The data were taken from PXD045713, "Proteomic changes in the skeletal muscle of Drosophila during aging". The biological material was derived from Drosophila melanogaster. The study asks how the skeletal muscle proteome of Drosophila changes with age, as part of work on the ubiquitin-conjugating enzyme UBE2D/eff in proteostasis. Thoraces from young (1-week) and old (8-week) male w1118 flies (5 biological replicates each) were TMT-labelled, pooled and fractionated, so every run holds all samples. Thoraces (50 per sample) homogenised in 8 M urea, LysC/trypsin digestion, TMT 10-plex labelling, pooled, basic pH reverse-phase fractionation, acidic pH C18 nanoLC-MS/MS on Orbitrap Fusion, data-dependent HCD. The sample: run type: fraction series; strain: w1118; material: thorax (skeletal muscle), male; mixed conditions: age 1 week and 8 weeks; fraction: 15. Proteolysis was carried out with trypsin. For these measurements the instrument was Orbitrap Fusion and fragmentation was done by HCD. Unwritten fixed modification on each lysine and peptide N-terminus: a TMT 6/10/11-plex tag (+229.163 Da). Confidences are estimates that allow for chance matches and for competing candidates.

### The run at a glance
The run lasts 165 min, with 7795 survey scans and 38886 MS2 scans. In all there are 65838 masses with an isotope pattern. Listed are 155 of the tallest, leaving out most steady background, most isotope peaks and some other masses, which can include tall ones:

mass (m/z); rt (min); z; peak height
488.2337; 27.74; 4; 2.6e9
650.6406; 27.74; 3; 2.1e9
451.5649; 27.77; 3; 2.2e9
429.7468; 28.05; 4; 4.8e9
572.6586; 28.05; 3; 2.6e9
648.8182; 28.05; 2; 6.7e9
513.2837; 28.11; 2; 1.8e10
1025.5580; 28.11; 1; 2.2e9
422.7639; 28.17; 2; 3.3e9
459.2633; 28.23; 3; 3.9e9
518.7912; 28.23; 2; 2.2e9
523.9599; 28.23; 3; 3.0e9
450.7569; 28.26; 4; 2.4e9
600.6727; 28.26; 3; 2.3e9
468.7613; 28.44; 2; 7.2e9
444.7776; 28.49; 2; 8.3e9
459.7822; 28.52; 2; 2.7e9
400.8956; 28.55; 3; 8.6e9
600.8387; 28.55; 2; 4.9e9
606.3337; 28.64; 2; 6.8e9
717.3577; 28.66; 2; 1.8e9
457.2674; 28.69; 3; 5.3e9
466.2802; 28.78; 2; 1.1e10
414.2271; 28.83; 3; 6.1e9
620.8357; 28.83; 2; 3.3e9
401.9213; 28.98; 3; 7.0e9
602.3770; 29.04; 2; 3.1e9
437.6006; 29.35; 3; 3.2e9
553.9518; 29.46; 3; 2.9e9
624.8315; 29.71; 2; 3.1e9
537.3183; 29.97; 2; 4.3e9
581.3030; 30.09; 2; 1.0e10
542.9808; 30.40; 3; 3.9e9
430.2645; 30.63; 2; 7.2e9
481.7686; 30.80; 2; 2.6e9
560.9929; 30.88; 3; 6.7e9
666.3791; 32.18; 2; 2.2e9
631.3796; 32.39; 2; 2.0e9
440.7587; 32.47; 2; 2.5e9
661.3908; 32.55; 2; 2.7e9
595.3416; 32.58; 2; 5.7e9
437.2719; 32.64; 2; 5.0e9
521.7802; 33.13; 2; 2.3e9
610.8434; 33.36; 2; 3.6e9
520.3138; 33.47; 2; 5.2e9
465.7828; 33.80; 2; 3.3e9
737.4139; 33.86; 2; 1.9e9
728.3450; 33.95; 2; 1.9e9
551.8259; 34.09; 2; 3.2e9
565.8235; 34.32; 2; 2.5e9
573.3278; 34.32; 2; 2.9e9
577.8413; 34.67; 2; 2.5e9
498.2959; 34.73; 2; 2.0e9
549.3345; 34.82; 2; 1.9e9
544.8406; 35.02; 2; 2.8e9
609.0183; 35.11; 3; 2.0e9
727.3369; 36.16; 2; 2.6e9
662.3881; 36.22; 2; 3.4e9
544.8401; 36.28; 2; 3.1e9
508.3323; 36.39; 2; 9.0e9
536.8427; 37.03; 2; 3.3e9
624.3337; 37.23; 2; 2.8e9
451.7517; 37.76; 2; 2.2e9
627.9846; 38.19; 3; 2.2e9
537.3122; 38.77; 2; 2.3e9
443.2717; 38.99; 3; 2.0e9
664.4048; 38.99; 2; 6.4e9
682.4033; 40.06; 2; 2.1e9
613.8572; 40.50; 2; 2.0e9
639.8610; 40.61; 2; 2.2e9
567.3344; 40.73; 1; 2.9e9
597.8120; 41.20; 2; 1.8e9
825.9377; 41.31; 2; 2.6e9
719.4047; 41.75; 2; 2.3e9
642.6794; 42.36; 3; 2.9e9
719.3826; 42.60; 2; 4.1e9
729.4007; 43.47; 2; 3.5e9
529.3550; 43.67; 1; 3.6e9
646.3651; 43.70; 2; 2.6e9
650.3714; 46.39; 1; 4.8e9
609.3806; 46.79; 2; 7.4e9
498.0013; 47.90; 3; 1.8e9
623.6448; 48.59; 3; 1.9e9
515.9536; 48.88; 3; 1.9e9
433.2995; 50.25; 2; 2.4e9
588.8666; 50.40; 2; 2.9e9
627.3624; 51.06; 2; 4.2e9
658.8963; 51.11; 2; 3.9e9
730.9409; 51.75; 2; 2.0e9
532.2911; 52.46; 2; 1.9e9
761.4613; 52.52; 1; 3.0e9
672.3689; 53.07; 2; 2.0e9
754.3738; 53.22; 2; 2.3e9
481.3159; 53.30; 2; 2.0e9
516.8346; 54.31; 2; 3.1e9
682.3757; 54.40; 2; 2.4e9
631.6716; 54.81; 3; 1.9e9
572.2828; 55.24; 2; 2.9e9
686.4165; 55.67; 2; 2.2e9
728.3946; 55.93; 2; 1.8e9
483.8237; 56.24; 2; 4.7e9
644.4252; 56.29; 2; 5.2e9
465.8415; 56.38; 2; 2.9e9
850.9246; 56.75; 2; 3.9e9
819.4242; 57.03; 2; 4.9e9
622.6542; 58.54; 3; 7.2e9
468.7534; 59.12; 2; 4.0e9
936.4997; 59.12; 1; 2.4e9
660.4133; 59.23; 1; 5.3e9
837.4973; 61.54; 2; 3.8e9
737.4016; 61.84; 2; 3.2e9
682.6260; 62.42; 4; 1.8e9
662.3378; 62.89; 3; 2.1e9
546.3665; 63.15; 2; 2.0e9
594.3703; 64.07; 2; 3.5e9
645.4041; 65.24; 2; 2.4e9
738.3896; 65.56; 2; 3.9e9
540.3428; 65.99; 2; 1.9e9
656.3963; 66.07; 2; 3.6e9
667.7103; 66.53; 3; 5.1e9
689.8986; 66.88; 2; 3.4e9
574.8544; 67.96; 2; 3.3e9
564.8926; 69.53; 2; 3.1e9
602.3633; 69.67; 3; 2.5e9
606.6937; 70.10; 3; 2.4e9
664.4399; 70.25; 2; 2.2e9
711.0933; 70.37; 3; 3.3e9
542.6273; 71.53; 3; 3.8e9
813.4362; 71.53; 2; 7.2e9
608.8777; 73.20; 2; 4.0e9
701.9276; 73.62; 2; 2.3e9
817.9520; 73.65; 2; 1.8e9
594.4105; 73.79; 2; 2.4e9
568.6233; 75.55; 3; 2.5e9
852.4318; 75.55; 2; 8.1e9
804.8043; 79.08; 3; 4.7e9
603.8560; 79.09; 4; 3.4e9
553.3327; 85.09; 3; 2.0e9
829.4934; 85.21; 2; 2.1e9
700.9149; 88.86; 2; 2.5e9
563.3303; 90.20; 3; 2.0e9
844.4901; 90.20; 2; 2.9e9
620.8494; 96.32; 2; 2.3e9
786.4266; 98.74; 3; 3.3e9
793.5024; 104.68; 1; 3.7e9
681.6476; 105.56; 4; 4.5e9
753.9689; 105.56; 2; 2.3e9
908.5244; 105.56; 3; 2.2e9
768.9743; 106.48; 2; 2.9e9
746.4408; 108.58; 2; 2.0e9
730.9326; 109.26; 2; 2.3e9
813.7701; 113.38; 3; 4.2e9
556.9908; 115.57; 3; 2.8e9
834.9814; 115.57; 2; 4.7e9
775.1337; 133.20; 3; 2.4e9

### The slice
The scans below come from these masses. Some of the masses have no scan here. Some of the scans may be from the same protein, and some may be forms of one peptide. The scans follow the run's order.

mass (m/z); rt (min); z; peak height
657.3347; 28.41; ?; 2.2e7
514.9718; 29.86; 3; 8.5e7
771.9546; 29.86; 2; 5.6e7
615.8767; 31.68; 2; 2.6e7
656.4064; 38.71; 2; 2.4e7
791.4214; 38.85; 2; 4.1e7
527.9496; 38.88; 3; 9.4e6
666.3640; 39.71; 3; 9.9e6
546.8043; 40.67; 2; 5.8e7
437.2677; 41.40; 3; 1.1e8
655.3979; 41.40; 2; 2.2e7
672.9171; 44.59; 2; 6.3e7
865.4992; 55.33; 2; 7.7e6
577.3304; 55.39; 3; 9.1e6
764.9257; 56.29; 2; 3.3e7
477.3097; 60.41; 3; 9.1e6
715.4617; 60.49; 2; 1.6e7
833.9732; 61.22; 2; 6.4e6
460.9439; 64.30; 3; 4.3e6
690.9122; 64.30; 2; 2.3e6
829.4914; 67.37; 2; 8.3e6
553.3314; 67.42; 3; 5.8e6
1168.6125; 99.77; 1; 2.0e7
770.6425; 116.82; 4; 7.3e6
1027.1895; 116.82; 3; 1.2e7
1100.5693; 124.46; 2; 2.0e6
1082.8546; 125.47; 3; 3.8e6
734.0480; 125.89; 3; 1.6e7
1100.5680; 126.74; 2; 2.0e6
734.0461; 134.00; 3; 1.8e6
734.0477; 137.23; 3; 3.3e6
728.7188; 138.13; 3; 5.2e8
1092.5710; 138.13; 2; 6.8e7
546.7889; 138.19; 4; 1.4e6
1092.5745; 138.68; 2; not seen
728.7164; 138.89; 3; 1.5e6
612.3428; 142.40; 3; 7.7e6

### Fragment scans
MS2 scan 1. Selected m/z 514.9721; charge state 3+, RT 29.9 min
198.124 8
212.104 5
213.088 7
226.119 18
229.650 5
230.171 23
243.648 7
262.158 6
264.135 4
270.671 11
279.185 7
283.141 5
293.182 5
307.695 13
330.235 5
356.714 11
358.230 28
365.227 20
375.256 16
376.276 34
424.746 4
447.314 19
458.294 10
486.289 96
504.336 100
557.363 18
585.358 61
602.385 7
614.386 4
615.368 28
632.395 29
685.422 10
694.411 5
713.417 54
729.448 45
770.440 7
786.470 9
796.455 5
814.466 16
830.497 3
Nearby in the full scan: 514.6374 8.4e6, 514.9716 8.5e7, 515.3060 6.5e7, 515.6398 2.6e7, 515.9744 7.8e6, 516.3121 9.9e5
Plausible peptides:
  QQVQTPQGAK, 0.99
Fragment matches: int. PQ-CO at 198.124 | int. PQ at 226.119 | intact tag at 230.171 | int. PQG at 283.141 | a1 at 330.235 | y5-NH3++ at 356.714 | b1 at 358.230 | y5++ at 365.227 | y1 at 376.276 | y2 at 447.314 | a2 at 458.294 | b2 at 486.289 | y3 at 504.336 | a3 at 557.363 | b3 at 585.358 | y4-H2O at 614.386 | y4-NH3 at 615.368 | y4 at 632.395 | a4 at 685.422 | b4 at 713.417 | y5 at 729.448 | a5 at 786.470 | b5-H2O at 796.455 | b5 at 814.466 | y6 at 830.497

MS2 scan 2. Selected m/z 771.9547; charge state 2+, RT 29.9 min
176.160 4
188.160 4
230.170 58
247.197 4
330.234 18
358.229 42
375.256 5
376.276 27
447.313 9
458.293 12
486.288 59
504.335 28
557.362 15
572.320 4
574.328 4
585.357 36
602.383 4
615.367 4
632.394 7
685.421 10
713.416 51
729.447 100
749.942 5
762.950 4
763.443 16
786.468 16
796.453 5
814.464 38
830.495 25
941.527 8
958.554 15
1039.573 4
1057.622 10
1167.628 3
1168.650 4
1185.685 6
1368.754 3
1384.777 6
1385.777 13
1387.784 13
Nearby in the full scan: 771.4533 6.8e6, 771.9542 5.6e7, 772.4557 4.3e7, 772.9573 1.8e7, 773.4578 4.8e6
Same neutral mass as scan 1, at another charge and at about the same time. Shared peaks include scan 1's b4, b5, y1, y2, y3, y4, y5 and y6.
Plausible peptides:
  QQVQTPQGAK, 0.99
Fragment matches: intact tag at 230.170 | a1 at 330.234 | b1 at 358.229 | y1 at 376.276 | y2 at 447.313 | a2 at 458.293 | b2 at 486.288 | y3 at 504.335 | a3 at 557.362 | b3 at 585.357 | y4-NH3 at 615.367 | y4 at 632.394 | a4 at 685.421 | b4 at 713.416 | y5 at 729.447 | precursor-H2O++ at 762.950 | precursor-NH3++ at 763.443 | a5 at 786.468 | b5-H2O at 796.453 | b5 at 814.464 | y6 at 830.495 | y7-NH3 at 941.527 | y7 at 958.554 | b7 at 1039.573 | y8 at 1057.622 | b9 at 1167.628 | y9-NH3 at 1168.650 | y9 at 1185.685

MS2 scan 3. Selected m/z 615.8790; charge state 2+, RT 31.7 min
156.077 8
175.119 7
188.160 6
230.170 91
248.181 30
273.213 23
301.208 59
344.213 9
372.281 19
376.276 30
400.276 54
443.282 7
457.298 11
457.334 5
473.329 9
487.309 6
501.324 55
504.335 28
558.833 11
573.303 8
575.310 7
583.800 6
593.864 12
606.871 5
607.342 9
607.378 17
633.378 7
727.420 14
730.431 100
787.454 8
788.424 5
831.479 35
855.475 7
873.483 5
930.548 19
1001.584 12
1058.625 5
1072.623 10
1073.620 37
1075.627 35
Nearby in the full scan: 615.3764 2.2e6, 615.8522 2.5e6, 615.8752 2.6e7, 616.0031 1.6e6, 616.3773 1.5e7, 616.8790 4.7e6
Plausible peptides:
  AVTPEQK, 0.99
Fragment matches: intact tag at 230.170 | a1 at 273.213 | b1 at 301.208 | a2 at 372.281 | y1 at 376.276 | b2 at 400.276 | a3 at 473.329 | y2-NH3 at 487.309 | b3 at 501.324 | y2 at 504.335 | precursor-H2O++ at 606.871 | y3 at 633.378 | b5 at 727.420 | y4 at 730.431 | y5 at 831.479 | b6 at 855.475 | y6 at 930.548

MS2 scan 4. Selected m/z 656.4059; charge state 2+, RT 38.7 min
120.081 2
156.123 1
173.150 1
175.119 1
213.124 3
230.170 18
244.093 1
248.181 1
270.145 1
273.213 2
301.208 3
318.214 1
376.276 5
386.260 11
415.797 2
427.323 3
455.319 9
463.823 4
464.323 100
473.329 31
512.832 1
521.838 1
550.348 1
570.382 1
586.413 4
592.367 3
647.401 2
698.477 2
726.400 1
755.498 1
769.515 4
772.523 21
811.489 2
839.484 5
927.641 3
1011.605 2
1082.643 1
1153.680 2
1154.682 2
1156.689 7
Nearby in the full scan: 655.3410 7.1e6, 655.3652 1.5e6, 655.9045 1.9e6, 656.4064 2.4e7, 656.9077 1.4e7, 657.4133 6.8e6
Plausible peptides:
  APEAQLPK, 0.70
Fragment matches: intact tag at 230.170 | a1 at 273.213 | b1 at 301.208 | y1 at 376.276 | y2-H2O at 455.319 | y2 at 473.329 | y3 at 586.413 | precursor-H2O++ at 647.401 | b5 at 726.400 | a6 at 811.489 | b6 at 839.484 | y7 at 1011.605

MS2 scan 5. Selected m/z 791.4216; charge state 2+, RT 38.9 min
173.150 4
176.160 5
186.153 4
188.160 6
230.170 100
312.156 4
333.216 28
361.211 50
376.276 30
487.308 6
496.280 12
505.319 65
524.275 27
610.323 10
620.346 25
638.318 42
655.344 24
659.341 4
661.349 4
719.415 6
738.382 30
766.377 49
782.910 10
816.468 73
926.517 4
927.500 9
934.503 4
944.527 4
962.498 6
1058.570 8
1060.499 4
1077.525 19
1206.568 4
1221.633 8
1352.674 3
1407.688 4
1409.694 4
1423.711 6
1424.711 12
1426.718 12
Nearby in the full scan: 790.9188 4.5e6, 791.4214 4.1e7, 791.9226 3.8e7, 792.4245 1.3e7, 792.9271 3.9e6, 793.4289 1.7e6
Plausible peptides:
  MYNQPVDEK, 0.99
Fragment matches: intact tag at 230.170 | int. PVD at 312.156 | a1 at 333.216 | b1 at 361.211 | y1 at 376.276 | y2-H2O at 487.308 | a2 at 496.280 | y2 at 505.319 | b2 at 524.275 | a3 at 610.323 | y3 at 620.346 | b3 at 638.318 | y4 at 719.415 | a4 at 738.382 | b4 at 766.377 | precursor-NH3++ at 782.910 | y5 at 816.468 | y6-H2O at 926.517 | y6-NH3 at 927.500 | a6 at 934.503 | y6 at 944.527 | b6 at 962.498 | y7 at 1058.570 | b7-NH3 at 1060.499 | b7 at 1077.525 | b8 at 1206.568 | y8 at 1221.633

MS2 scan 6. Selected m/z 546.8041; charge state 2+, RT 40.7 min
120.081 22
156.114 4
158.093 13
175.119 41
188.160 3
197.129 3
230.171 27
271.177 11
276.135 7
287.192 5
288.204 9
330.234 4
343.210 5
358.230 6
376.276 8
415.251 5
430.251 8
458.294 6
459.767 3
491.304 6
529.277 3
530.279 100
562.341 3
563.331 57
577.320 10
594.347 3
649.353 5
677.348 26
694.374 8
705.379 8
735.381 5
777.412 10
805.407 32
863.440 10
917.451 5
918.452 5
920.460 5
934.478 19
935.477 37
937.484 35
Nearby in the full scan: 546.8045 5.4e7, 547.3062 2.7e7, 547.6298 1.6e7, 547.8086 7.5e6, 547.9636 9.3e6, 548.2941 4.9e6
Plausible peptides:
  GAGDFQLR, 0.99
Fragment matches: imm(F) at 120.081 | y1-NH3 at 158.093 | y1 at 175.119 | intact tag at 230.171 | y2-NH3 at 271.177 | int. FQ at 276.135 | b1 at 287.192 | y2 at 288.204 | a2 at 330.234 | b2 at 358.230 | b3 at 415.251 | b4 at 530.279 | y4 at 563.331 | a5 at 649.353 | b5 at 677.348 | y6 at 735.381 | a6 at 777.412 | b6 at 805.407

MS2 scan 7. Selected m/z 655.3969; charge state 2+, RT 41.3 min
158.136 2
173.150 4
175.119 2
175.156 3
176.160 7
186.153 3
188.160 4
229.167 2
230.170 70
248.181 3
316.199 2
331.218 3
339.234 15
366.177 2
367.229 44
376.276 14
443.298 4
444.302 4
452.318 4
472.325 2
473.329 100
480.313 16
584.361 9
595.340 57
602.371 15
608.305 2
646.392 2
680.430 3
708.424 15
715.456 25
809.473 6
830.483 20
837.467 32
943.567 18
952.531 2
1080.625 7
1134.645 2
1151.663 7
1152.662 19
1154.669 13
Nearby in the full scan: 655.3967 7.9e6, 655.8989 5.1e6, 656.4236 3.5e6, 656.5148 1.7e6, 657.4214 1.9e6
Plausible peptides:
  HIDIEPK, 0.99
Fragment matches: intact tag at 230.170 | a1 at 339.234 | b1 at 367.229 | y1 at 376.276 | a2 at 452.318 | y2 at 473.329 | b2 at 480.313 | y3-H2O at 584.361 | b3 at 595.340 | y3 at 602.371 | precursor-H2O++ at 646.392 | a4 at 680.430 | b4 at 708.424 | y4 at 715.456 | a5 at 809.473 | y5 at 830.483 | b5 at 837.467 | y6 at 943.567

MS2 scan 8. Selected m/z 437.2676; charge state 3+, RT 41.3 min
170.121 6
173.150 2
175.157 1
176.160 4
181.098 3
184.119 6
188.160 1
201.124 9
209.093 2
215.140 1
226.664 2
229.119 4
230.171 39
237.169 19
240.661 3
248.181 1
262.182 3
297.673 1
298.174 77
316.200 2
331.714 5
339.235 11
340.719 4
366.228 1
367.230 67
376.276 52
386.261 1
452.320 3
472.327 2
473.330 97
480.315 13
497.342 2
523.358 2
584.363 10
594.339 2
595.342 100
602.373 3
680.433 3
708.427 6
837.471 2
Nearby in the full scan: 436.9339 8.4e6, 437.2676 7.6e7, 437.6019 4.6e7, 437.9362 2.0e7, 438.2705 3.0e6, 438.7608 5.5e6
Same neutral mass as scan 7, at another charge and at about the same time. Shared peaks include scan 7's b1, b2, b3, b4, b5, y1, y2 and y3.
Plausible peptides:
  HIDIEPK, 0.99
Fragment matches: b1++ at 184.119 | int. ID-CO at 201.124 | int. ID at 229.119 | intact tag at 230.171 | y2++ at 237.169 | b2++ at 240.661 | b3++ at 298.174 | a1 at 339.235 | b1 at 367.230 | y1 at 376.276 | a2 at 452.320 | y2 at 473.330 | b2 at 480.315 | y3-H2O at 584.363 | b3 at 595.342 | y3 at 602.373 | a4 at 680.433 | b4 at 708.427 | b5 at 837.471

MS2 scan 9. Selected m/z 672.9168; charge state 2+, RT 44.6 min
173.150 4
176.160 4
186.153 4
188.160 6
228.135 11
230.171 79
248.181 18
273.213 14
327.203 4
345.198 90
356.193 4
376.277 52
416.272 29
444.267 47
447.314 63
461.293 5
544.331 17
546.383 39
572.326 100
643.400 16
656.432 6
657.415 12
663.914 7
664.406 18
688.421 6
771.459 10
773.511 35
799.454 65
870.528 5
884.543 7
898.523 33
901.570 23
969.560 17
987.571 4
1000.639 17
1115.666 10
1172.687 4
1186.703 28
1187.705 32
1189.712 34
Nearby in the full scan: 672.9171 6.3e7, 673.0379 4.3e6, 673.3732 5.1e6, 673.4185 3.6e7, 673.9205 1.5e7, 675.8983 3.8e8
Plausible peptides:
  DVQVQVAK, 0.99
Fragment matches: int. VQ at 228.135 | intact tag at 230.171 | int. VQV at 327.203 | b1 at 345.198 | int. QVQ at 356.193 | y1 at 376.277 | a2 at 416.272 | b2 at 444.267 | y2 at 447.314 | a3 at 544.331 | y3 at 546.383 | b3 at 572.326 | y4-H2O at 656.432 | y4-NH3 at 657.415 | precursor-H2O++ at 663.914 | precursor-NH3++ at 664.406 | a5 at 771.459 | y5 at 773.511 | b5 at 799.454 | a6 at 870.528 | y6-NH3 at 884.543 | b6 at 898.523 | y6 at 901.570 | b7 at 969.560 | y7 at 1000.639

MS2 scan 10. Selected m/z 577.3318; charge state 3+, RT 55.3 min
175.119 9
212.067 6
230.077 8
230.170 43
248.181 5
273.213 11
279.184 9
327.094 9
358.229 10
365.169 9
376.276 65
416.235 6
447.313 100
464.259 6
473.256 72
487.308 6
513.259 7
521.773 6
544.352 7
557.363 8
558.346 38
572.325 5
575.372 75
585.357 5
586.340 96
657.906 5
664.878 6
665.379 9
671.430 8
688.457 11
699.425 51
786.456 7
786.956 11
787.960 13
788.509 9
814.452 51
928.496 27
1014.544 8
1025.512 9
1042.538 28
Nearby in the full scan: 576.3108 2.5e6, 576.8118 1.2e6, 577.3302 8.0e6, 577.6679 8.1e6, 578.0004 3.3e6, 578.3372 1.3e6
Plausible peptides:
  QDLIDNNLQAK, 0.99
Fragment matches: int. DN at 230.077 | intact tag at 230.170 | b1 at 358.229 | y1 at 376.276 | y2 at 447.313 | b2 at 473.256 | y3-H2O at 557.363 | a3 at 558.346 | y3 at 575.372 | b3 at 586.340 | y4-NH3 at 671.430 | y4 at 688.457 | b4 at 699.425 | a5 at 786.456 | b5 at 814.452 | b6 at 928.496 | y7-NH3 at 1014.544 | b7-NH3 at 1025.512 | b7 at 1042.538

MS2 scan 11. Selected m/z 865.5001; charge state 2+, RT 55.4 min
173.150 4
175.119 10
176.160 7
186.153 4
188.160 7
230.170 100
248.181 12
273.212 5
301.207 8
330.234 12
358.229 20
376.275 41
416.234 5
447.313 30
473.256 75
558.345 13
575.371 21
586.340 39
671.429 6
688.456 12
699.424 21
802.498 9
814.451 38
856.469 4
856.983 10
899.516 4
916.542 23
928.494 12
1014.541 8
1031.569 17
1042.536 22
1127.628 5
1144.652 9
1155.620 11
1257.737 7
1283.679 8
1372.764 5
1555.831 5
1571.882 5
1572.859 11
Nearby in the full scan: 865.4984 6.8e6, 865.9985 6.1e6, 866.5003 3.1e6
Same neutral mass as scan 10, in a different charge state and at about the same time. The peaks in common include that scan's b4, b5, b6, b7, y1, y2, y3 and y4.
Plausible peptides:
  QDLIDNNLQAK, 0.99
Fragment matches: intact tag at 230.170 | a1 at 330.234 | b1 at 358.229 | y1 at 376.275 | y2 at 447.313 | b2 at 473.256 | a3 at 558.345 | y3 at 575.371 | b3 at 586.340 | y4-NH3 at 671.429 | y4 at 688.456 | b4 at 699.424 | y5 at 802.498 | b5 at 814.451 | precursor-NH3++ at 856.983 | y6-NH3 at 899.516 | y6 at 916.542 | b6 at 928.494 | y7-NH3 at 1014.541 | y7 at 1031.569 | b7 at 1042.536 | y8-NH3 at 1127.628 | y8 at 1144.652 | b8 at 1155.620 | y9 at 1257.737 | b9 at 1283.679 | y10 at 1372.764

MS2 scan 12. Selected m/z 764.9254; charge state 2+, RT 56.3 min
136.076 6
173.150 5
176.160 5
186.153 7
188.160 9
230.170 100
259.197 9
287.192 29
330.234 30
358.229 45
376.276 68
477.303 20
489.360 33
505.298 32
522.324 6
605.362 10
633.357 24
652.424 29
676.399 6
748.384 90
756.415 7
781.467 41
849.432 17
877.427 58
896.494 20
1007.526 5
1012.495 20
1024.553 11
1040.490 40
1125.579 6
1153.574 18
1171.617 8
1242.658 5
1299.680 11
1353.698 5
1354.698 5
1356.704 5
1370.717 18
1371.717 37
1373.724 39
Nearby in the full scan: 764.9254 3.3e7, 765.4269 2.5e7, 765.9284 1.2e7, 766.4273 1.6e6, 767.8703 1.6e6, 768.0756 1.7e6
Plausible peptides:
  GAFQDEYLK, 0.99
Fragment matches: imm(Y) at 136.076 | intact tag at 230.170 | a1 at 259.197 | b1 at 287.192 | a2 at 330.234 | b2 at 358.229 | y1 at 376.276 | a3 at 477.303 | y2 at 489.360 | b3 at 505.298 | a4 at 605.362 | b4 at 633.357 | y3 at 652.424 | b5 at 748.384 | precursor-NH3++ at 756.415 | y4 at 781.467 | a6 at 849.432 | b6 at 877.427 | y5 at 896.494 | y6-NH3 at 1007.526 | a7 at 1012.495 | y6 at 1024.553 | b7 at 1040.490 | a8 at 1125.579 | b8 at 1153.574 | y7 at 1171.617 | y8 at 1242.658

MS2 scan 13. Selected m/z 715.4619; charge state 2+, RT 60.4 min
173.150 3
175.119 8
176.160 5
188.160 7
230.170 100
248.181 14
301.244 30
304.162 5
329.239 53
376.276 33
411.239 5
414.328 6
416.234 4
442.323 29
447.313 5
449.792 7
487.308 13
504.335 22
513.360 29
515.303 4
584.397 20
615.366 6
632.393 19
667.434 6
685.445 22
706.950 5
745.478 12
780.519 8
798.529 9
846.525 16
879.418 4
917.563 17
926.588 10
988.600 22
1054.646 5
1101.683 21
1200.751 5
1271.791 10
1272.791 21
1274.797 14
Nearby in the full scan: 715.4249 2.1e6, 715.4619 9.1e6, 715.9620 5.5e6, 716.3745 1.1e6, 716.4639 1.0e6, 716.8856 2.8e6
Plausible peptides:
  VIAATLQQK, 0.99
Fragment matches: intact tag at 230.170 | a1 at 301.244 | b1 at 329.239 | y1 at 376.276 | a2 at 414.328 | b2 at 442.323 | y2-NH3 at 487.308 | y2 at 504.335 | b3 at 513.360 | b4 at 584.397 | y3-NH3 at 615.366 | y3 at 632.393 | b5-H2O at 667.434 | b5 at 685.445 | precursor-NH3++ at 706.950 | y4 at 745.478 | b6-H2O at 780.519 | b6 at 798.529 | y5 at 846.525 | y6 at 917.563 | b7 at 926.588 | y7 at 988.600 | b8 at 1054.646 | y8 at 1101.683

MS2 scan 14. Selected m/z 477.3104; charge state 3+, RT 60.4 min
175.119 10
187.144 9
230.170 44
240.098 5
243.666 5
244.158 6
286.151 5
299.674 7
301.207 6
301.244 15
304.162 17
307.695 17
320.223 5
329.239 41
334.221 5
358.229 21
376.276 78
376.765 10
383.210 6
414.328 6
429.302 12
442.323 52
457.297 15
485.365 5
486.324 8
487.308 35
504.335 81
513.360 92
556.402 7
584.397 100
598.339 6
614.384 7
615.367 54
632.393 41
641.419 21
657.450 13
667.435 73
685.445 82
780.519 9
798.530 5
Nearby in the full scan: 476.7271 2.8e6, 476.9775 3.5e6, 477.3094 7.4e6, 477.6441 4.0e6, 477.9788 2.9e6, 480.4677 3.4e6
The same neutral mass as scan 13, at another charge and at about the same time. Recurring here: that scan's b2, b3, b4, b5, b6, y1, y2 and y3.
Plausible peptides:
  VIAATLQQK, 0.99
Fragment matches: intact tag at 230.170 | y2-NH3++ at 244.158 | a1 at 301.244 | b1 at 329.239 | y1 at 376.276 | a2 at 414.328 | b2 at 442.323 | a3 at 485.365 | y2-H2O at 486.324 | y2-NH3 at 487.308 | y2 at 504.335 | b3 at 513.360 | a4 at 556.402 | b4 at 584.397 | y3-H2O at 614.384 | y3-NH3 at 615.367 | y3 at 632.393 | a5 at 657.450 | b5-H2O at 667.435 | b5 at 685.445 | b6-H2O at 780.519 | b6 at 798.530

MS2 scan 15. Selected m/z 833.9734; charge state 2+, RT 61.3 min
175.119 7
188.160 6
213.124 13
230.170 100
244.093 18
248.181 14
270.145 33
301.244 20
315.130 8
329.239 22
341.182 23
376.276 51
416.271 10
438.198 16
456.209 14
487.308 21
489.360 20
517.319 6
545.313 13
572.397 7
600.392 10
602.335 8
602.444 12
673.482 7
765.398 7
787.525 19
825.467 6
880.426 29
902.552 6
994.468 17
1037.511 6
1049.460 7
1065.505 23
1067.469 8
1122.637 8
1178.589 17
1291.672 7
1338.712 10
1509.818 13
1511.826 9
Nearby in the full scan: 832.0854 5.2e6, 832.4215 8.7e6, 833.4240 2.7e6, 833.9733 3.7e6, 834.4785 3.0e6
Plausible peptides:
  VSEGYDNALIK, 0.99
Fragment matches: intact tag at 230.170 | a1 at 301.244 | b1 at 329.239 | y1 at 376.276 | b2 at 416.271 | y2 at 489.360 | a3 at 517.319 | b3 at 545.313 | b4 at 602.335 | y3 at 602.444 | y4 at 673.482 | b5 at 765.398 | y5 at 787.525 | precursor-NH3++ at 825.467 | b6 at 880.426 | y6 at 902.552 | b7 at 994.468 | a8 at 1037.511 | b8 at 1065.505 | y8 at 1122.637 | b9 at 1178.589 | b10 at 1291.672 | y10 at 1338.712

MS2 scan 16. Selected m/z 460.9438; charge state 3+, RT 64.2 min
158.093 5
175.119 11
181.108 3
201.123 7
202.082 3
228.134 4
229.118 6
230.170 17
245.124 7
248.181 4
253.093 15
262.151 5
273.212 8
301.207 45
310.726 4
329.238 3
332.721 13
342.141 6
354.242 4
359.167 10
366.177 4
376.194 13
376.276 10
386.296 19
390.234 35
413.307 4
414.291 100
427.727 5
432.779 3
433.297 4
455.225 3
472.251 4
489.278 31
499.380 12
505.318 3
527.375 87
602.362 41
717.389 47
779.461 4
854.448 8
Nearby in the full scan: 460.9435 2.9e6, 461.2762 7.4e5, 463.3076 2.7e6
Plausible peptides:
  AIIHDILNSR, 0.99
Fragment matches: y1-NH3 at 158.093 | y1 at 175.119 | int. DI-CO at 201.123 | int. NS at 202.082 | int. LN at 228.134 | int. DI at 229.118 | intact tag at 230.170 | y2-NH3 at 245.124 | int. HD at 253.093 | y2 at 262.151 | a1 at 273.212 | b1 at 301.207 | b4++ at 332.721 | y3-NH3 at 359.167 | int. IHD at 366.177 | y3 at 376.194 | a2 at 386.296 | b5++ at 390.234 | b2 at 414.291 | y7++ at 427.727 | y4-NH3 at 472.251 | y4 at 489.278 | a3 at 499.380 | b3 at 527.375 | y5 at 602.362 | y6 at 717.389 | b5 at 779.461 | y7 at 854.448

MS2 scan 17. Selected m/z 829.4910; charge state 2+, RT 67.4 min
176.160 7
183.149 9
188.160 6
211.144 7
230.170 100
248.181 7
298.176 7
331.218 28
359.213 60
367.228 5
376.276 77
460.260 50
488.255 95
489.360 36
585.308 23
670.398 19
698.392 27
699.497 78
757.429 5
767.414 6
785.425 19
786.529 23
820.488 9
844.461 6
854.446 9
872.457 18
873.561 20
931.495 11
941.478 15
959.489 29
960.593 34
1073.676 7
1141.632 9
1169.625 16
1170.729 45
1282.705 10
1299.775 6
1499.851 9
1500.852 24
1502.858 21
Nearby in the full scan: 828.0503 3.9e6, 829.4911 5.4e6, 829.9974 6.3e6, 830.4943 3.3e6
Plausible peptides:
  EEPISSSPLLK, 0.99
Fragment matches: int. PI-CO at 183.149 | int. PI at 211.144 | intact tag at 230.170 | int. PIS at 298.176 | a1 at 331.218 | b1 at 359.213 | y1 at 376.276 | a2 at 460.260 | b2 at 488.255 | y2 at 489.360 | b3 at 585.308 | a4 at 670.398 | b4 at 698.392 | y4 at 699.497 | a5 at 757.429 | b5-H2O at 767.414 | b5 at 785.425 | y5 at 786.529 | precursor-H2O++ at 820.488 | a6 at 844.461 | b6-H2O at 854.446 | b6 at 872.457 | y6 at 873.561 | a7 at 931.495 | b7-H2O at 941.478 | b7 at 959.489 | y7 at 960.593 | y8 at 1073.676 | a9 at 1141.632 | b9 at 1169.625 | y9 at 1170.729 | b10 at 1282.705 | y10 at 1299.775

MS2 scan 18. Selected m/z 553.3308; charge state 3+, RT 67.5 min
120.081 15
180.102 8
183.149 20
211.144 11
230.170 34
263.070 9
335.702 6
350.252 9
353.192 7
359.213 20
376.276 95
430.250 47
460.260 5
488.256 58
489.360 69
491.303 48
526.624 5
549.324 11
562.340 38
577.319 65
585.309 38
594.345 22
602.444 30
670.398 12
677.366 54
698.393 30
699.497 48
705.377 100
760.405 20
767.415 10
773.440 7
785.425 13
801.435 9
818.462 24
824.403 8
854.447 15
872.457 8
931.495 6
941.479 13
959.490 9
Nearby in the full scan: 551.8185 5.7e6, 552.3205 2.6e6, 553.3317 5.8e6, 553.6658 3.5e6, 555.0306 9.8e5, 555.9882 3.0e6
The same neutral mass as scan 17, in a different charge state and at about the same time. Shared peaks include that scan's b3, b4, b5, b6, b7, y1, y2 and y4.
Plausible peptides:
  EEPISSSPLLK, 0.99
Fragment matches: int. PI-CO at 183.149 | int. PI at 211.144 | intact tag at 230.170 | y4++ at 350.252 | b1 at 359.213 | y1 at 376.276 | a2 at 460.260 | b2 at 488.256 | y2 at 489.360 | b3 at 585.309 | y3 at 602.444 | a4 at 670.398 | b4 at 698.393 | y4 at 699.497 | b5-H2O at 767.415 | b5 at 785.425 | b6-H2O at 854.447 | b6 at 872.457 | a7 at 931.495 | b7-H2O at 941.479 | b7 at 959.490

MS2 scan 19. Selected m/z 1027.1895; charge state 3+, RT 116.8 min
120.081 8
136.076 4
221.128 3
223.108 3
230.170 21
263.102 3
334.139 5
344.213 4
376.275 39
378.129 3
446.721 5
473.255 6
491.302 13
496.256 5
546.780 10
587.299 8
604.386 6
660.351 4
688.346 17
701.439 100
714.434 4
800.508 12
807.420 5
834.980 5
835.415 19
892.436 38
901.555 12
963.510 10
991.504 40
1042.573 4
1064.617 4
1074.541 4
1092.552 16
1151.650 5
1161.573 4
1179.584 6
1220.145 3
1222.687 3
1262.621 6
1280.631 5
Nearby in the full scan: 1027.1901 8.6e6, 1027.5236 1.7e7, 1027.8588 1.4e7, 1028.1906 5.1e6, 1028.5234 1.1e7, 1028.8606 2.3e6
Plausible peptides:
  NENTFGVTSTFDDSLASYTVPLDK, 0.99
Fragment matches: imm(F) at 120.081 | imm(Y) at 136.076 | intact tag at 230.170 | int. FD at 263.102 | b1 at 344.213 | y1 at 376.275 | int. FDD at 378.129 | b2 at 473.255 | y2 at 491.302 | b3 at 587.299 | y3 at 604.386 | a4 at 660.351 | b4 at 688.346 | y4 at 701.439 | y5 at 800.508 | a5 at 807.420 | b5 at 835.415 | b6 at 892.436 | y6 at 901.555 | a7 at 963.510 | b7 at 991.504 | y7 at 1064.617 | b8-H2O at 1074.541 | b8 at 1092.552 | y8 at 1151.650 | b9-H2O at 1161.573 | b9 at 1179.584 | y9 at 1222.687 | b10-H2O at 1262.621 | b10 at 1280.631

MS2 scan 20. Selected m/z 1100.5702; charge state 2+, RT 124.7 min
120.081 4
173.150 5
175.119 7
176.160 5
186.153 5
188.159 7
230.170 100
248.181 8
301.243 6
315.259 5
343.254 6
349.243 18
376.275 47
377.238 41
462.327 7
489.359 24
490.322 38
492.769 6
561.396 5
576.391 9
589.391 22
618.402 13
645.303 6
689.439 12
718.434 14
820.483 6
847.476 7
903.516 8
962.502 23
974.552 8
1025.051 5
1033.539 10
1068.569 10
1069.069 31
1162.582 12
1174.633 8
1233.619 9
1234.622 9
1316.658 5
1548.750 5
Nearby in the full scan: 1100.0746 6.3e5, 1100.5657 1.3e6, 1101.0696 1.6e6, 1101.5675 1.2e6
Plausible peptides:
  FLVEEDAEAM[+15.9949]MAELK, 0.95
Fragment matches: imm(F) at 120.081 | intact tag at 230.170 | a1 at 349.243 | y1 at 376.275 | b1 at 377.238 | a2 at 462.327 | y2 at 489.359 | b2 at 490.322 | a3 at 561.396 | b3 at 589.391 | y3 at 618.402 | y4 at 689.439 | b4 at 718.434 | y5 at 820.483 | b5 at 847.476 | y6-CH4SO at 903.516 | b6 at 962.502 | y7-CH4SO at 974.552 | b7 at 1033.539 | precursor-CH4SO++ at 1068.569 | b8 at 1162.582 | y9-CH4SO at 1174.633 | b9 at 1233.619 | b9 13C at 1234.622 | b10-CH4SO at 1316.658

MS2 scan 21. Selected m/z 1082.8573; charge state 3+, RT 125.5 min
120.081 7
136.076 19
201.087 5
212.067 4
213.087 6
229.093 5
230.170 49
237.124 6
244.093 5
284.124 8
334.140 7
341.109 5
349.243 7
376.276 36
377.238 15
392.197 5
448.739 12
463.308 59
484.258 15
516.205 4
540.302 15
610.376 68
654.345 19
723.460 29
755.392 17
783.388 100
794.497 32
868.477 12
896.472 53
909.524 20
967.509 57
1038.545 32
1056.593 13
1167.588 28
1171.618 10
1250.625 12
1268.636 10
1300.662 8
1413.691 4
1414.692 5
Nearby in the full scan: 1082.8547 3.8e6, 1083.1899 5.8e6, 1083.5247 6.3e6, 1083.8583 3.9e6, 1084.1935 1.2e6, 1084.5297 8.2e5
Plausible peptides:
  FYNEIAAETYSANNEEDFDALFSK, 0.99
Fragment matches: imm(F) at 120.081 | imm(Y) at 136.076 | int. AE at 201.087 | int. NN at 229.093 | intact tag at 230.170 | int. NE at 244.093 | int. FDA at 334.140 | a1 at 349.243 | y1 at 376.276 | b1 at 377.238 | y2 at 463.308 | b2 at 540.302 | y3 at 610.376 | b3 at 654.345 | y4 at 723.460 | a4 at 755.392 | b4 at 783.388 | y5 at 794.497 | a5 at 868.477 | b5 at 896.472 | y6 at 909.524 | b6 at 967.509 | b7 at 1038.545 | y7 at 1056.593 | b8 at 1167.588 | y8 at 1171.618 | b9-H2O at 1250.625 | b9 at 1268.636 | y9 at 1300.662 | b10-H2O at 1413.691 | b10-H2O 13C at 1414.692

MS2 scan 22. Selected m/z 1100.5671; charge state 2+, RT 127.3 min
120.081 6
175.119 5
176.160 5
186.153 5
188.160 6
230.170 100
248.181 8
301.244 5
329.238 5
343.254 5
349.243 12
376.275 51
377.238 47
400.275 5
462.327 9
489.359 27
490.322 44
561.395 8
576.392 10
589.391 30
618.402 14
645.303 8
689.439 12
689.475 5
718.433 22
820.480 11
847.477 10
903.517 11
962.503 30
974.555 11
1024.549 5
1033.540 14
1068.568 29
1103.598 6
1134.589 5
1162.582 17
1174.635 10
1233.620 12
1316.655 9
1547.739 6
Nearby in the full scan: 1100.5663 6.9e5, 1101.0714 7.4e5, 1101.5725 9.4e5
Same precursor as scan 20, but 3 min later. The peaks in common include scan 20's b7, b8, b9, y1, y2, y3, y4 and y5.
Plausible peptides:
  FLVEEDAEAM[+15.9949]MAELK, 0.95
Fragment matches: imm(F) at 120.081 | intact tag at 230.170 | a1 at 349.243 | y1 at 376.275 | b1 at 377.238 | a2 at 462.327 | y2 at 489.359 | b2 at 490.322 | a3 at 561.395 | b3 at 589.391 | y3 at 618.402 | y4 at 689.439 | b4 at 718.433 | y5 at 820.480 | b5 at 847.477 | y6-CH4SO at 903.517 | b6 at 962.503 | y7-CH4SO at 974.555 | b7 at 1033.540 | precursor-CH4SO++ at 1068.568 | y8-CH4SO at 1103.598 | a8 at 1134.589 | b8 at 1162.582 | y9-CH4SO at 1174.635 | b9 at 1233.620 | b10-CH4SO at 1316.655 | y12-CH4SO at 1547.739

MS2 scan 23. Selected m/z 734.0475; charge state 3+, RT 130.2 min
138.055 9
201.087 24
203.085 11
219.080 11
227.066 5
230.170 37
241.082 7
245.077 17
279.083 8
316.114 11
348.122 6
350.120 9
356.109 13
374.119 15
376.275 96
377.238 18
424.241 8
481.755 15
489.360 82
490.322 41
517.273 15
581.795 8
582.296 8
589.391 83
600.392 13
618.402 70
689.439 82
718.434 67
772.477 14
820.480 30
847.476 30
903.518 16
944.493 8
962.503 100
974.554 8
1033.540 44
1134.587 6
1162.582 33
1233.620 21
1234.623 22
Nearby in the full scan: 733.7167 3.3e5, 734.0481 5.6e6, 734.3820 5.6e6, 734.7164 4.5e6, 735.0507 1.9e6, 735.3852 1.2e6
The same neutral mass as scan 22, at another charge, but 3 min later. Recurring here: that scan's b7, b8, b9, y1, y2, y3, y4 and y5.
Plausible peptides:
  FLVEEDAEAM[+15.9949]MAELK, 0.98
Fragment matches: int. AE at 201.087 | int. MA at 203.085 | int. AM[+15.9949] at 219.080 | int. ED-H2O at 227.066 | intact tag at 230.170 | int. ED at 245.077 | int. M[+15.9949]M at 279.083 | int. EDA at 316.114 | int. EAM[+15.9949] at 348.122 | int. AM[+15.9949]M at 350.120 | int. EED-H2O at 356.109 | int. EED at 374.119 | y1 at 376.275 | b1 at 377.238 | y2 at 489.360 | b2 at 490.322 | b3 at 589.391 | y3-H2O at 600.392 | y3 at 618.402 | y4 at 689.439 | b4 at 718.434 | y5 at 820.480 | b5 at 847.476 | y6-CH4SO at 903.518 | b6-H2O at 944.493 | b6 at 962.503 | y7-CH4SO at 974.554 | b7 at 1033.540 | a8 at 1134.587 | b8 at 1162.582 | b9 at 1233.620 | b9 13C at 1234.623

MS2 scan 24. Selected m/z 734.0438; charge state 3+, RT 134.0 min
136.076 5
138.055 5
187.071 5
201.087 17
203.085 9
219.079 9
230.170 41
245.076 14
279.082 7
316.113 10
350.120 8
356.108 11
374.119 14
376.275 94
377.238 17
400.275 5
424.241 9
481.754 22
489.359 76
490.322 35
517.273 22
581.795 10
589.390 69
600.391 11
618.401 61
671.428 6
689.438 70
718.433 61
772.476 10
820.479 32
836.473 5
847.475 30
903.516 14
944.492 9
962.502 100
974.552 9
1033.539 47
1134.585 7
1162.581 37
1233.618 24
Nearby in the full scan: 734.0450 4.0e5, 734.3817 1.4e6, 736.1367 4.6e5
The same neutral mass as scan 22, at another charge, but 7 min later. The peaks in common include scan 22's b7, b8, b9, y1, y2, y3, y4 and y5.
Plausible peptides:
  FLVEEDAEAM[+15.9949]MAELK, 0.75
  FLVEEDAEAMM[+15.9949]AELK, 0.15
Fragment matches (top candidate): int. DA at 187.071 | int. AE at 201.087 | int. MA at 203.085 | int. AM[+15.9949] at 219.079 | intact tag at 230.170 | int. ED at 245.076 | int. M[+15.9949]M at 279.082 | int. EDA at 316.113 | int. AM[+15.9949]M at 350.120 | int. EED-H2O at 356.108 | int. EED at 374.119 | y1 at 376.275 | b1 at 377.238 | y2 at 489.359 | b2 at 490.322 | b3 at 589.390 | y3-H2O at 600.391 | y3 at 618.401 | y4-H2O at 671.428 | y4 at 689.438 | b4 at 718.433 | y5 at 820.479 | b5 at 847.475 | y6-CH4SO at 903.516 | b6-H2O at 944.492 | b6 at 962.502 | y7-CH4SO at 974.552 | b7 at 1033.539 | a8 at 1134.585 | b8 at 1162.581 | b9 at 1233.618

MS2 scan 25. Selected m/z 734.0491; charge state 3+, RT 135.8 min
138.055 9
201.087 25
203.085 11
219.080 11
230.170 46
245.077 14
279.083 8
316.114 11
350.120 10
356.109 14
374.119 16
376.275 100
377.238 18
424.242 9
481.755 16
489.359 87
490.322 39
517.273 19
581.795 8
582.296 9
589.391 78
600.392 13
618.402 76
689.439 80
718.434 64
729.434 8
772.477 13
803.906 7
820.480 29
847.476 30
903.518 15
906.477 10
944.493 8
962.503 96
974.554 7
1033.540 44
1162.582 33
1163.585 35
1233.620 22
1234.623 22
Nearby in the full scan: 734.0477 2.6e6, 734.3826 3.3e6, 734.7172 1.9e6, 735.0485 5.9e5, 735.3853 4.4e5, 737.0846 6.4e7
Same neutral mass as scan 20, in a different charge state, but 11 min later. The peaks in common include that scan's b7, b8, b9, y1, y2, y3, y4 and y5.
Plausible peptides:
  FLVEEDAEAM[+15.9949]MAELK, 0.98
Fragment matches: int. AE at 201.087 | int. MA at 203.085 | int. AM[+15.9949] at 219.080 | intact tag at 230.170 | int. ED at 245.077 | int. M[+15.9949]M at 279.083 | int. EDA at 316.114 | int. AM[+15.9949]M at 350.120 | int. EED-H2O at 356.109 | int. EED at 374.119 | y1 at 376.275 | b1 at 377.238 | y2 at 489.359 | b2 at 490.322 | b3 at 589.391 | y3-H2O at 600.392 | y3 at 618.402 | y4 at 689.439 | b4 at 718.434 | y5 at 820.480 | b5 at 847.476 | y6-CH4SO at 903.518 | b6-H2O at 944.493 | b6 at 962.503 | y7-CH4SO at 974.554 | b7 at 1033.540 | b8 at 1162.582 | b8 13C at 1163.585 | b9 at 1233.620 | b9 13C at 1234.623

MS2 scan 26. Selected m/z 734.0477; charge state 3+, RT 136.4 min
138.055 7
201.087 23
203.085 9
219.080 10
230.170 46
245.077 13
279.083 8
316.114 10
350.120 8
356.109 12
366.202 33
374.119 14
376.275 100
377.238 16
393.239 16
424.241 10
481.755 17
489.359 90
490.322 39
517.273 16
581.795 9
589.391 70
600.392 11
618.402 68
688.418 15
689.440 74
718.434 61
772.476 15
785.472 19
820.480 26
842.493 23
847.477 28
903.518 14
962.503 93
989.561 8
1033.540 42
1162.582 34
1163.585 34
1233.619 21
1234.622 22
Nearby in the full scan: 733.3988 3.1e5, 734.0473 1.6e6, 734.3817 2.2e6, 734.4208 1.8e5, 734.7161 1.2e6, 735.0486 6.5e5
The same precursor as scan 23, but 6 min later. The peaks in common include scan 23's b7, b8, b9, y1, y2, y3, y4 and y5.
Plausible peptides:
  FLVEEDAEAM[+15.9949]MAELK, 0.98
Fragment matches: int. AE at 201.087 | int. MA at 203.085 | int. AM[+15.9949] at 219.080 | intact tag at 230.170 | int. ED at 245.077 | int. M[+15.9949]M at 279.083 | int. EDA at 316.114 | int. AM[+15.9949]M at 350.120 | int. EED-H2O at 356.109 | int. EED at 374.119 | y1 at 376.275 | b1 at 377.238 | y2 at 489.359 | b2 at 490.322 | b3 at 589.391 | y3-H2O at 600.392 | y3 at 618.402 | y4 at 689.440 | b4 at 718.434 | y5 at 820.480 | b5 at 847.477 | y6-CH4SO at 903.518 | b6 at 962.503 | b7 at 1033.540 | b8 at 1162.582 | b8 13C at 1163.585 | b9 at 1233.619 | b9 13C at 1234.622

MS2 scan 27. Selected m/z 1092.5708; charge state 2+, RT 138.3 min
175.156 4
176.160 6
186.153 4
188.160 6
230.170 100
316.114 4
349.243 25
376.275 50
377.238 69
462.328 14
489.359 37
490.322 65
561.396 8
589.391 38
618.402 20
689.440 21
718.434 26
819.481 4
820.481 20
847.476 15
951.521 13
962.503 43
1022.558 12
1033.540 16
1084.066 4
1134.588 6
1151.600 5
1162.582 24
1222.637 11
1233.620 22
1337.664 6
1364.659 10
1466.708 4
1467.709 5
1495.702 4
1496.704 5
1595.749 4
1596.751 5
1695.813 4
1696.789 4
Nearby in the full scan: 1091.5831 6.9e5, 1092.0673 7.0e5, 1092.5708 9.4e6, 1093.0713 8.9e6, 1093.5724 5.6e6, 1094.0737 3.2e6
Compared with scan 22, this peptide measures about 15.99 Da lighter. Recurring here: that scan's b7, b8, b9, y1, y2, y3, y4 and y5.
Plausible peptides:
  FLVEEDAEAMMAELK, 0.99
Fragment matches: intact tag at 230.170 | int. EDA at 316.114 | a1 at 349.243 | y1 at 376.275 | b1 at 377.238 | a2 at 462.328 | y2 at 489.359 | b2 at 490.322 | a3 at 561.396 | b3 at 589.391 | y3 at 618.402 | y4 at 689.440 | b4 at 718.434 | a5 at 819.481 | y5 at 820.481 | b5 at 847.476 | y6 at 951.521 | b6 at 962.503 | y7 at 1022.558 | b7 at 1033.540 | precursor-NH3++ at 1084.066 | a8 at 1134.588 | y8 at 1151.600 | b8 at 1162.582 | y9 at 1222.637 | b9 at 1233.620 | y10 at 1337.664 | b10 at 1364.659 | y11 at 1466.708 | a11 at 1467.709 | b11 at 1495.702 | b11 13C at 1496.704 | y12 at 1595.749 | y12 13C at 1596.751

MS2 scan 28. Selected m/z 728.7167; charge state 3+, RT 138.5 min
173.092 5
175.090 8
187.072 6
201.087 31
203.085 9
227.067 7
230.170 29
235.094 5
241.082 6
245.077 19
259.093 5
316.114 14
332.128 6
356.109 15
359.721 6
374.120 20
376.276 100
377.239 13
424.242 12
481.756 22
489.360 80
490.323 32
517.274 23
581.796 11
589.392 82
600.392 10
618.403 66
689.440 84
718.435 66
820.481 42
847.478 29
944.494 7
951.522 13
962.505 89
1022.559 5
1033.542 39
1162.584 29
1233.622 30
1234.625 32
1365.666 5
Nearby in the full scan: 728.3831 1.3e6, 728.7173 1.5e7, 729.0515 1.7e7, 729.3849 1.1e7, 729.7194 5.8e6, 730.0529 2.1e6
Same neutral mass as scan 27, at another charge and at about the same time. Shared peaks include that scan's b9, y1, y2, y3, y4, y5, y6 and y7.
Plausible peptides:
  FLVEEDAEAMMAELK, 0.99
Fragment matches: int. AE-CO at 173.092 | int. AM-CO at 175.090 | int. DA at 187.072 | int. AE at 201.087 | int. AM at 203.085 | int. ED-H2O at 227.067 | intact tag at 230.170 | int. EE-H2O at 241.082 | int. ED at 245.077 | int. EE at 259.093 | int. EDA at 316.114 | int. EAM at 332.128 | int. EED-H2O at 356.109 | int. EED at 374.120 | y1 at 376.276 | b1 at 377.239 | y2 at 489.360 | b2 at 490.323 | b3 at 589.392 | y3-H2O at 600.392 | y3 at 618.403 | y4 at 689.440 | b4 at 718.435 | y5 at 820.481 | b5 at 847.478 | b6-H2O at 944.494 | y6 at 951.522 | b6 at 962.505 | y7 at 1022.559 | b7 at 1033.542 | b8 at 1162.584 | b9 at 1233.622 | b9 13C at 1234.625

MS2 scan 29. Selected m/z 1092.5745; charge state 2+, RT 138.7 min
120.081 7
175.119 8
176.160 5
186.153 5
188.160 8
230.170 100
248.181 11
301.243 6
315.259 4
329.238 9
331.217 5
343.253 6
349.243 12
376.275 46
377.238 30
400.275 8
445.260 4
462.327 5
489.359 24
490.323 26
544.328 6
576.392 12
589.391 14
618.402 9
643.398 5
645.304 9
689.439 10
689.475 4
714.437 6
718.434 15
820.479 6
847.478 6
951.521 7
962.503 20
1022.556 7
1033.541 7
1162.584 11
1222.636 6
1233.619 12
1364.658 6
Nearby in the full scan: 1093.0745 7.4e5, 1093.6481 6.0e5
The same neutral mass as scan 28, at another charge and at about the same time. Recurring here: scan 28's b9, y1, y2, y3, y4, y5, y6 and y7.
Plausible peptides:
  FLVEEDAEAMMAELK, 0.99
Fragment matches: imm(F) at 120.081 | intact tag at 230.170 | a1 at 349.243 | y1 at 376.275 | b1 at 377.238 | a2 at 462.327 | y2 at 489.359 | b2 at 490.323 | b3 at 589.391 | y3 at 618.402 | y4 at 689.439 | b4 at 718.434 | y5 at 820.479 | b5 at 847.478 | y6 at 951.521 | b6 at 962.503 | y7 at 1022.556 | b7 at 1033.541 | b8 at 1162.584 | y9 at 1222.636 | b9 at 1233.619 | b10 at 1364.658

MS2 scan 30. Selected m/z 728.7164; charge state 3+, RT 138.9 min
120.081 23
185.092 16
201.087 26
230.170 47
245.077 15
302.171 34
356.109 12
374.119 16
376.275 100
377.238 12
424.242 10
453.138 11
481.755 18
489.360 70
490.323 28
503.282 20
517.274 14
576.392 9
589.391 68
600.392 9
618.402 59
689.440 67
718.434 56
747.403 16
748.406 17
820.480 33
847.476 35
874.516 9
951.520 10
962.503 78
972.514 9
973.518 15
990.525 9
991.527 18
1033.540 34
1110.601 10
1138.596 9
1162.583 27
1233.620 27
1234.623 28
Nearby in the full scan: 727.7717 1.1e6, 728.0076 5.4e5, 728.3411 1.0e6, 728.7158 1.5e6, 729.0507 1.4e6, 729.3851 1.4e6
The same neutral mass as scan 27, in a different charge state. Recurring here: scan 27's b8, b9, y1, y2, y3, y4, y5 and y6.
Plausible peptides:
  FLVEEDAEAMMAELK, 0.99
Fragment matches: imm(F) at 120.081 | int. AE at 201.087 | intact tag at 230.170 | int. ED at 245.077 | int. EED-H2O at 356.109 | int. EED at 374.119 | y1 at 376.275 | b1 at 377.238 | y2 at 489.360 | b2 at 490.323 | b3 at 589.391 | y3-H2O at 600.392 | y3 at 618.402 | y4 at 689.440 | b4 at 718.434 | y5 at 820.480 | b5 at 847.476 | y6 at 951.520 | b6 at 962.503 | b7 at 1033.540 | b8 at 1162.583 | b9 at 1233.620 | b9 13C at 1234.623

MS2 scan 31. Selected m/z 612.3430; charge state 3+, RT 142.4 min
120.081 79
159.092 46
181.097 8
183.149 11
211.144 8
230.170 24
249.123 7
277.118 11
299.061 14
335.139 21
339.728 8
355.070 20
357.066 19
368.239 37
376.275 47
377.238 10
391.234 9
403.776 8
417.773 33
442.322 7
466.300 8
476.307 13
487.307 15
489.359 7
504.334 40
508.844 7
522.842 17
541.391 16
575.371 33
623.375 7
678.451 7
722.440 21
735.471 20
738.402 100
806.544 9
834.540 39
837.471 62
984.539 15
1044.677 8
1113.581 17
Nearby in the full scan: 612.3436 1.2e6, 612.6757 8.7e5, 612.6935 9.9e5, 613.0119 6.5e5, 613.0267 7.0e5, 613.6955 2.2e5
Plausible peptides:
  FVFDVFEFAQK, 0.99
Fragment matches: imm(F) at 120.081 | intact tag at 230.170 | int. FE-CO at 249.123 | int. FE at 277.118 | y1 at 376.275 | b1 at 377.238 | b2 at 476.307 | y2-NH3 at 487.307 | y2 at 504.334 | y3 at 575.371 | b3 at 623.375 | y4 at 722.440 | b4 at 738.402 | b5 at 837.471 | b6 at 984.539 | b7 at 1113.581

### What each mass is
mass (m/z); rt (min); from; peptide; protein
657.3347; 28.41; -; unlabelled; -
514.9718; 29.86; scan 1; QQVQTPQGAK; Chro
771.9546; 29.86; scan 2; QQVQTPQGAK; Chro
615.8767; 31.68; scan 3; AVTPEQK; Chro
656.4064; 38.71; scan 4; APEAQLPK (uncertain); -
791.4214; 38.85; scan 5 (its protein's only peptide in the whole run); MYNQPVDEK; Uncharacterized protein, isoform B (A1Z9M0) (rests on one peptide)
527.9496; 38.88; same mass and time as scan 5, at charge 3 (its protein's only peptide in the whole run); MYNQPVDEK; Uncharacterized protein, isoform B (A1Z9M0) (rests on one peptide)
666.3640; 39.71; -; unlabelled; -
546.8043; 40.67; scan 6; GAGDFQLR; Atx2
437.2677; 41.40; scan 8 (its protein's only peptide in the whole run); HIDIEPK; Gnpda (rests on one peptide)
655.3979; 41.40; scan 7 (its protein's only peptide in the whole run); HIDIEPK; Gnpda (rests on one peptide)
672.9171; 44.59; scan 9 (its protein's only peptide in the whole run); DVQVQVAK; Thioredoxin-related transmembrane protein 1 (A0A0B4LHC9) (rests on one peptide)
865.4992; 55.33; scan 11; QDLIDNNLQAK; Sec20
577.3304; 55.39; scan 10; QDLIDNNLQAK; Sec20
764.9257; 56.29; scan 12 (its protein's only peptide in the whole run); GAFQDEYLK; RE45066p (Q9W1W4) (rests on one peptide)
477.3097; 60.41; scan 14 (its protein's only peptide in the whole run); VIAATLQQK; LeuRS (rests on one peptide)
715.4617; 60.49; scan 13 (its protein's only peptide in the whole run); VIAATLQQK; LeuRS (rests on one peptide)
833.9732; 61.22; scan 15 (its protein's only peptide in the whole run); VSEGYDNALIK; CenB1A (rests on one peptide)
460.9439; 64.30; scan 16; AIIHDILNSR; Sec20
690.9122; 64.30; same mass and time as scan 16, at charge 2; AIIHDILNSR; Sec20
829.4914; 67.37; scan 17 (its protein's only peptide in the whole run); EEPISSSPLLK; DCTN4-p62 (rests on one peptide)
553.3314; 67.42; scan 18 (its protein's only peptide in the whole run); EEPISSSPLLK; DCTN4-p62 (rests on one peptide)
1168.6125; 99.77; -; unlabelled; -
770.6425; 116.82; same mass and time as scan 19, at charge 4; NENTFGVTSTFDDSLASYTVPLDK; Atx2
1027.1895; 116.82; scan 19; NENTFGVTSTFDDSLASYTVPLDK; Atx2
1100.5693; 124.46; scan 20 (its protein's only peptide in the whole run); FLVEEDAEAM[+15.9949]MAELK; TpnC41C (rests on one peptide)
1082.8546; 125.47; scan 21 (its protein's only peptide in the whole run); FYNEIAAETYSANNEEDFDALFSK; Ance-4-RA (rests on one peptide)
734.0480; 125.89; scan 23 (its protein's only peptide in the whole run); FLVEEDAEAM[+15.9949]MAELK; TpnC41C (rests on one peptide)
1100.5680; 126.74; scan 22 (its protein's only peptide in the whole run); FLVEEDAEAM[+15.9949]MAELK; TpnC41C (rests on one peptide)
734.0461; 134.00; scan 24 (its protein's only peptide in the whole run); FLVEEDAEAM[+15.9949]MAELK (site uncertain); TpnC41C (rests on one peptide)
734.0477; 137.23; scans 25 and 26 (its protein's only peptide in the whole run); FLVEEDAEAM[+15.9949]MAELK; TpnC41C (rests on one peptide)
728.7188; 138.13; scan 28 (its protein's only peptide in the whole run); FLVEEDAEAMMAELK; TpnC41C (rests on one peptide)
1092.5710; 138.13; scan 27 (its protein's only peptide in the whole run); FLVEEDAEAMMAELK; TpnC41C (rests on one peptide)
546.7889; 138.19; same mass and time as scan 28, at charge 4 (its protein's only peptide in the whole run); FLVEEDAEAMMAELK; TpnC41C (rests on one peptide)
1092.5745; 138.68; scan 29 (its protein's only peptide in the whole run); FLVEEDAEAMMAELK; TpnC41C (rests on one peptide)
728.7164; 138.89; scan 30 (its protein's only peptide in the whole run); FLVEEDAEAMMAELK; TpnC41C (rests on one peptide)
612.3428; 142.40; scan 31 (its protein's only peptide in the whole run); FVFDVFEFAQK; mmy (rests on one peptide)

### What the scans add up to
- Scans 1, 2 and 3: 2 peptides of SD06626p (Chro, Q8T9D1). These scans cover residues 607-623 of its 926 residues.
- Scans 6 and 19: 2 peptides of Ataxin-2 homolog (Atx2, Q8SWR8). These scans cover residues 195-218 and 304-311 of its 1084 residues.
- Scans 10, 11 and 16: 2 peptides of IP18173p (Sec20, Q9VNI9). These scans cover residues 13-33 of its 227 residues.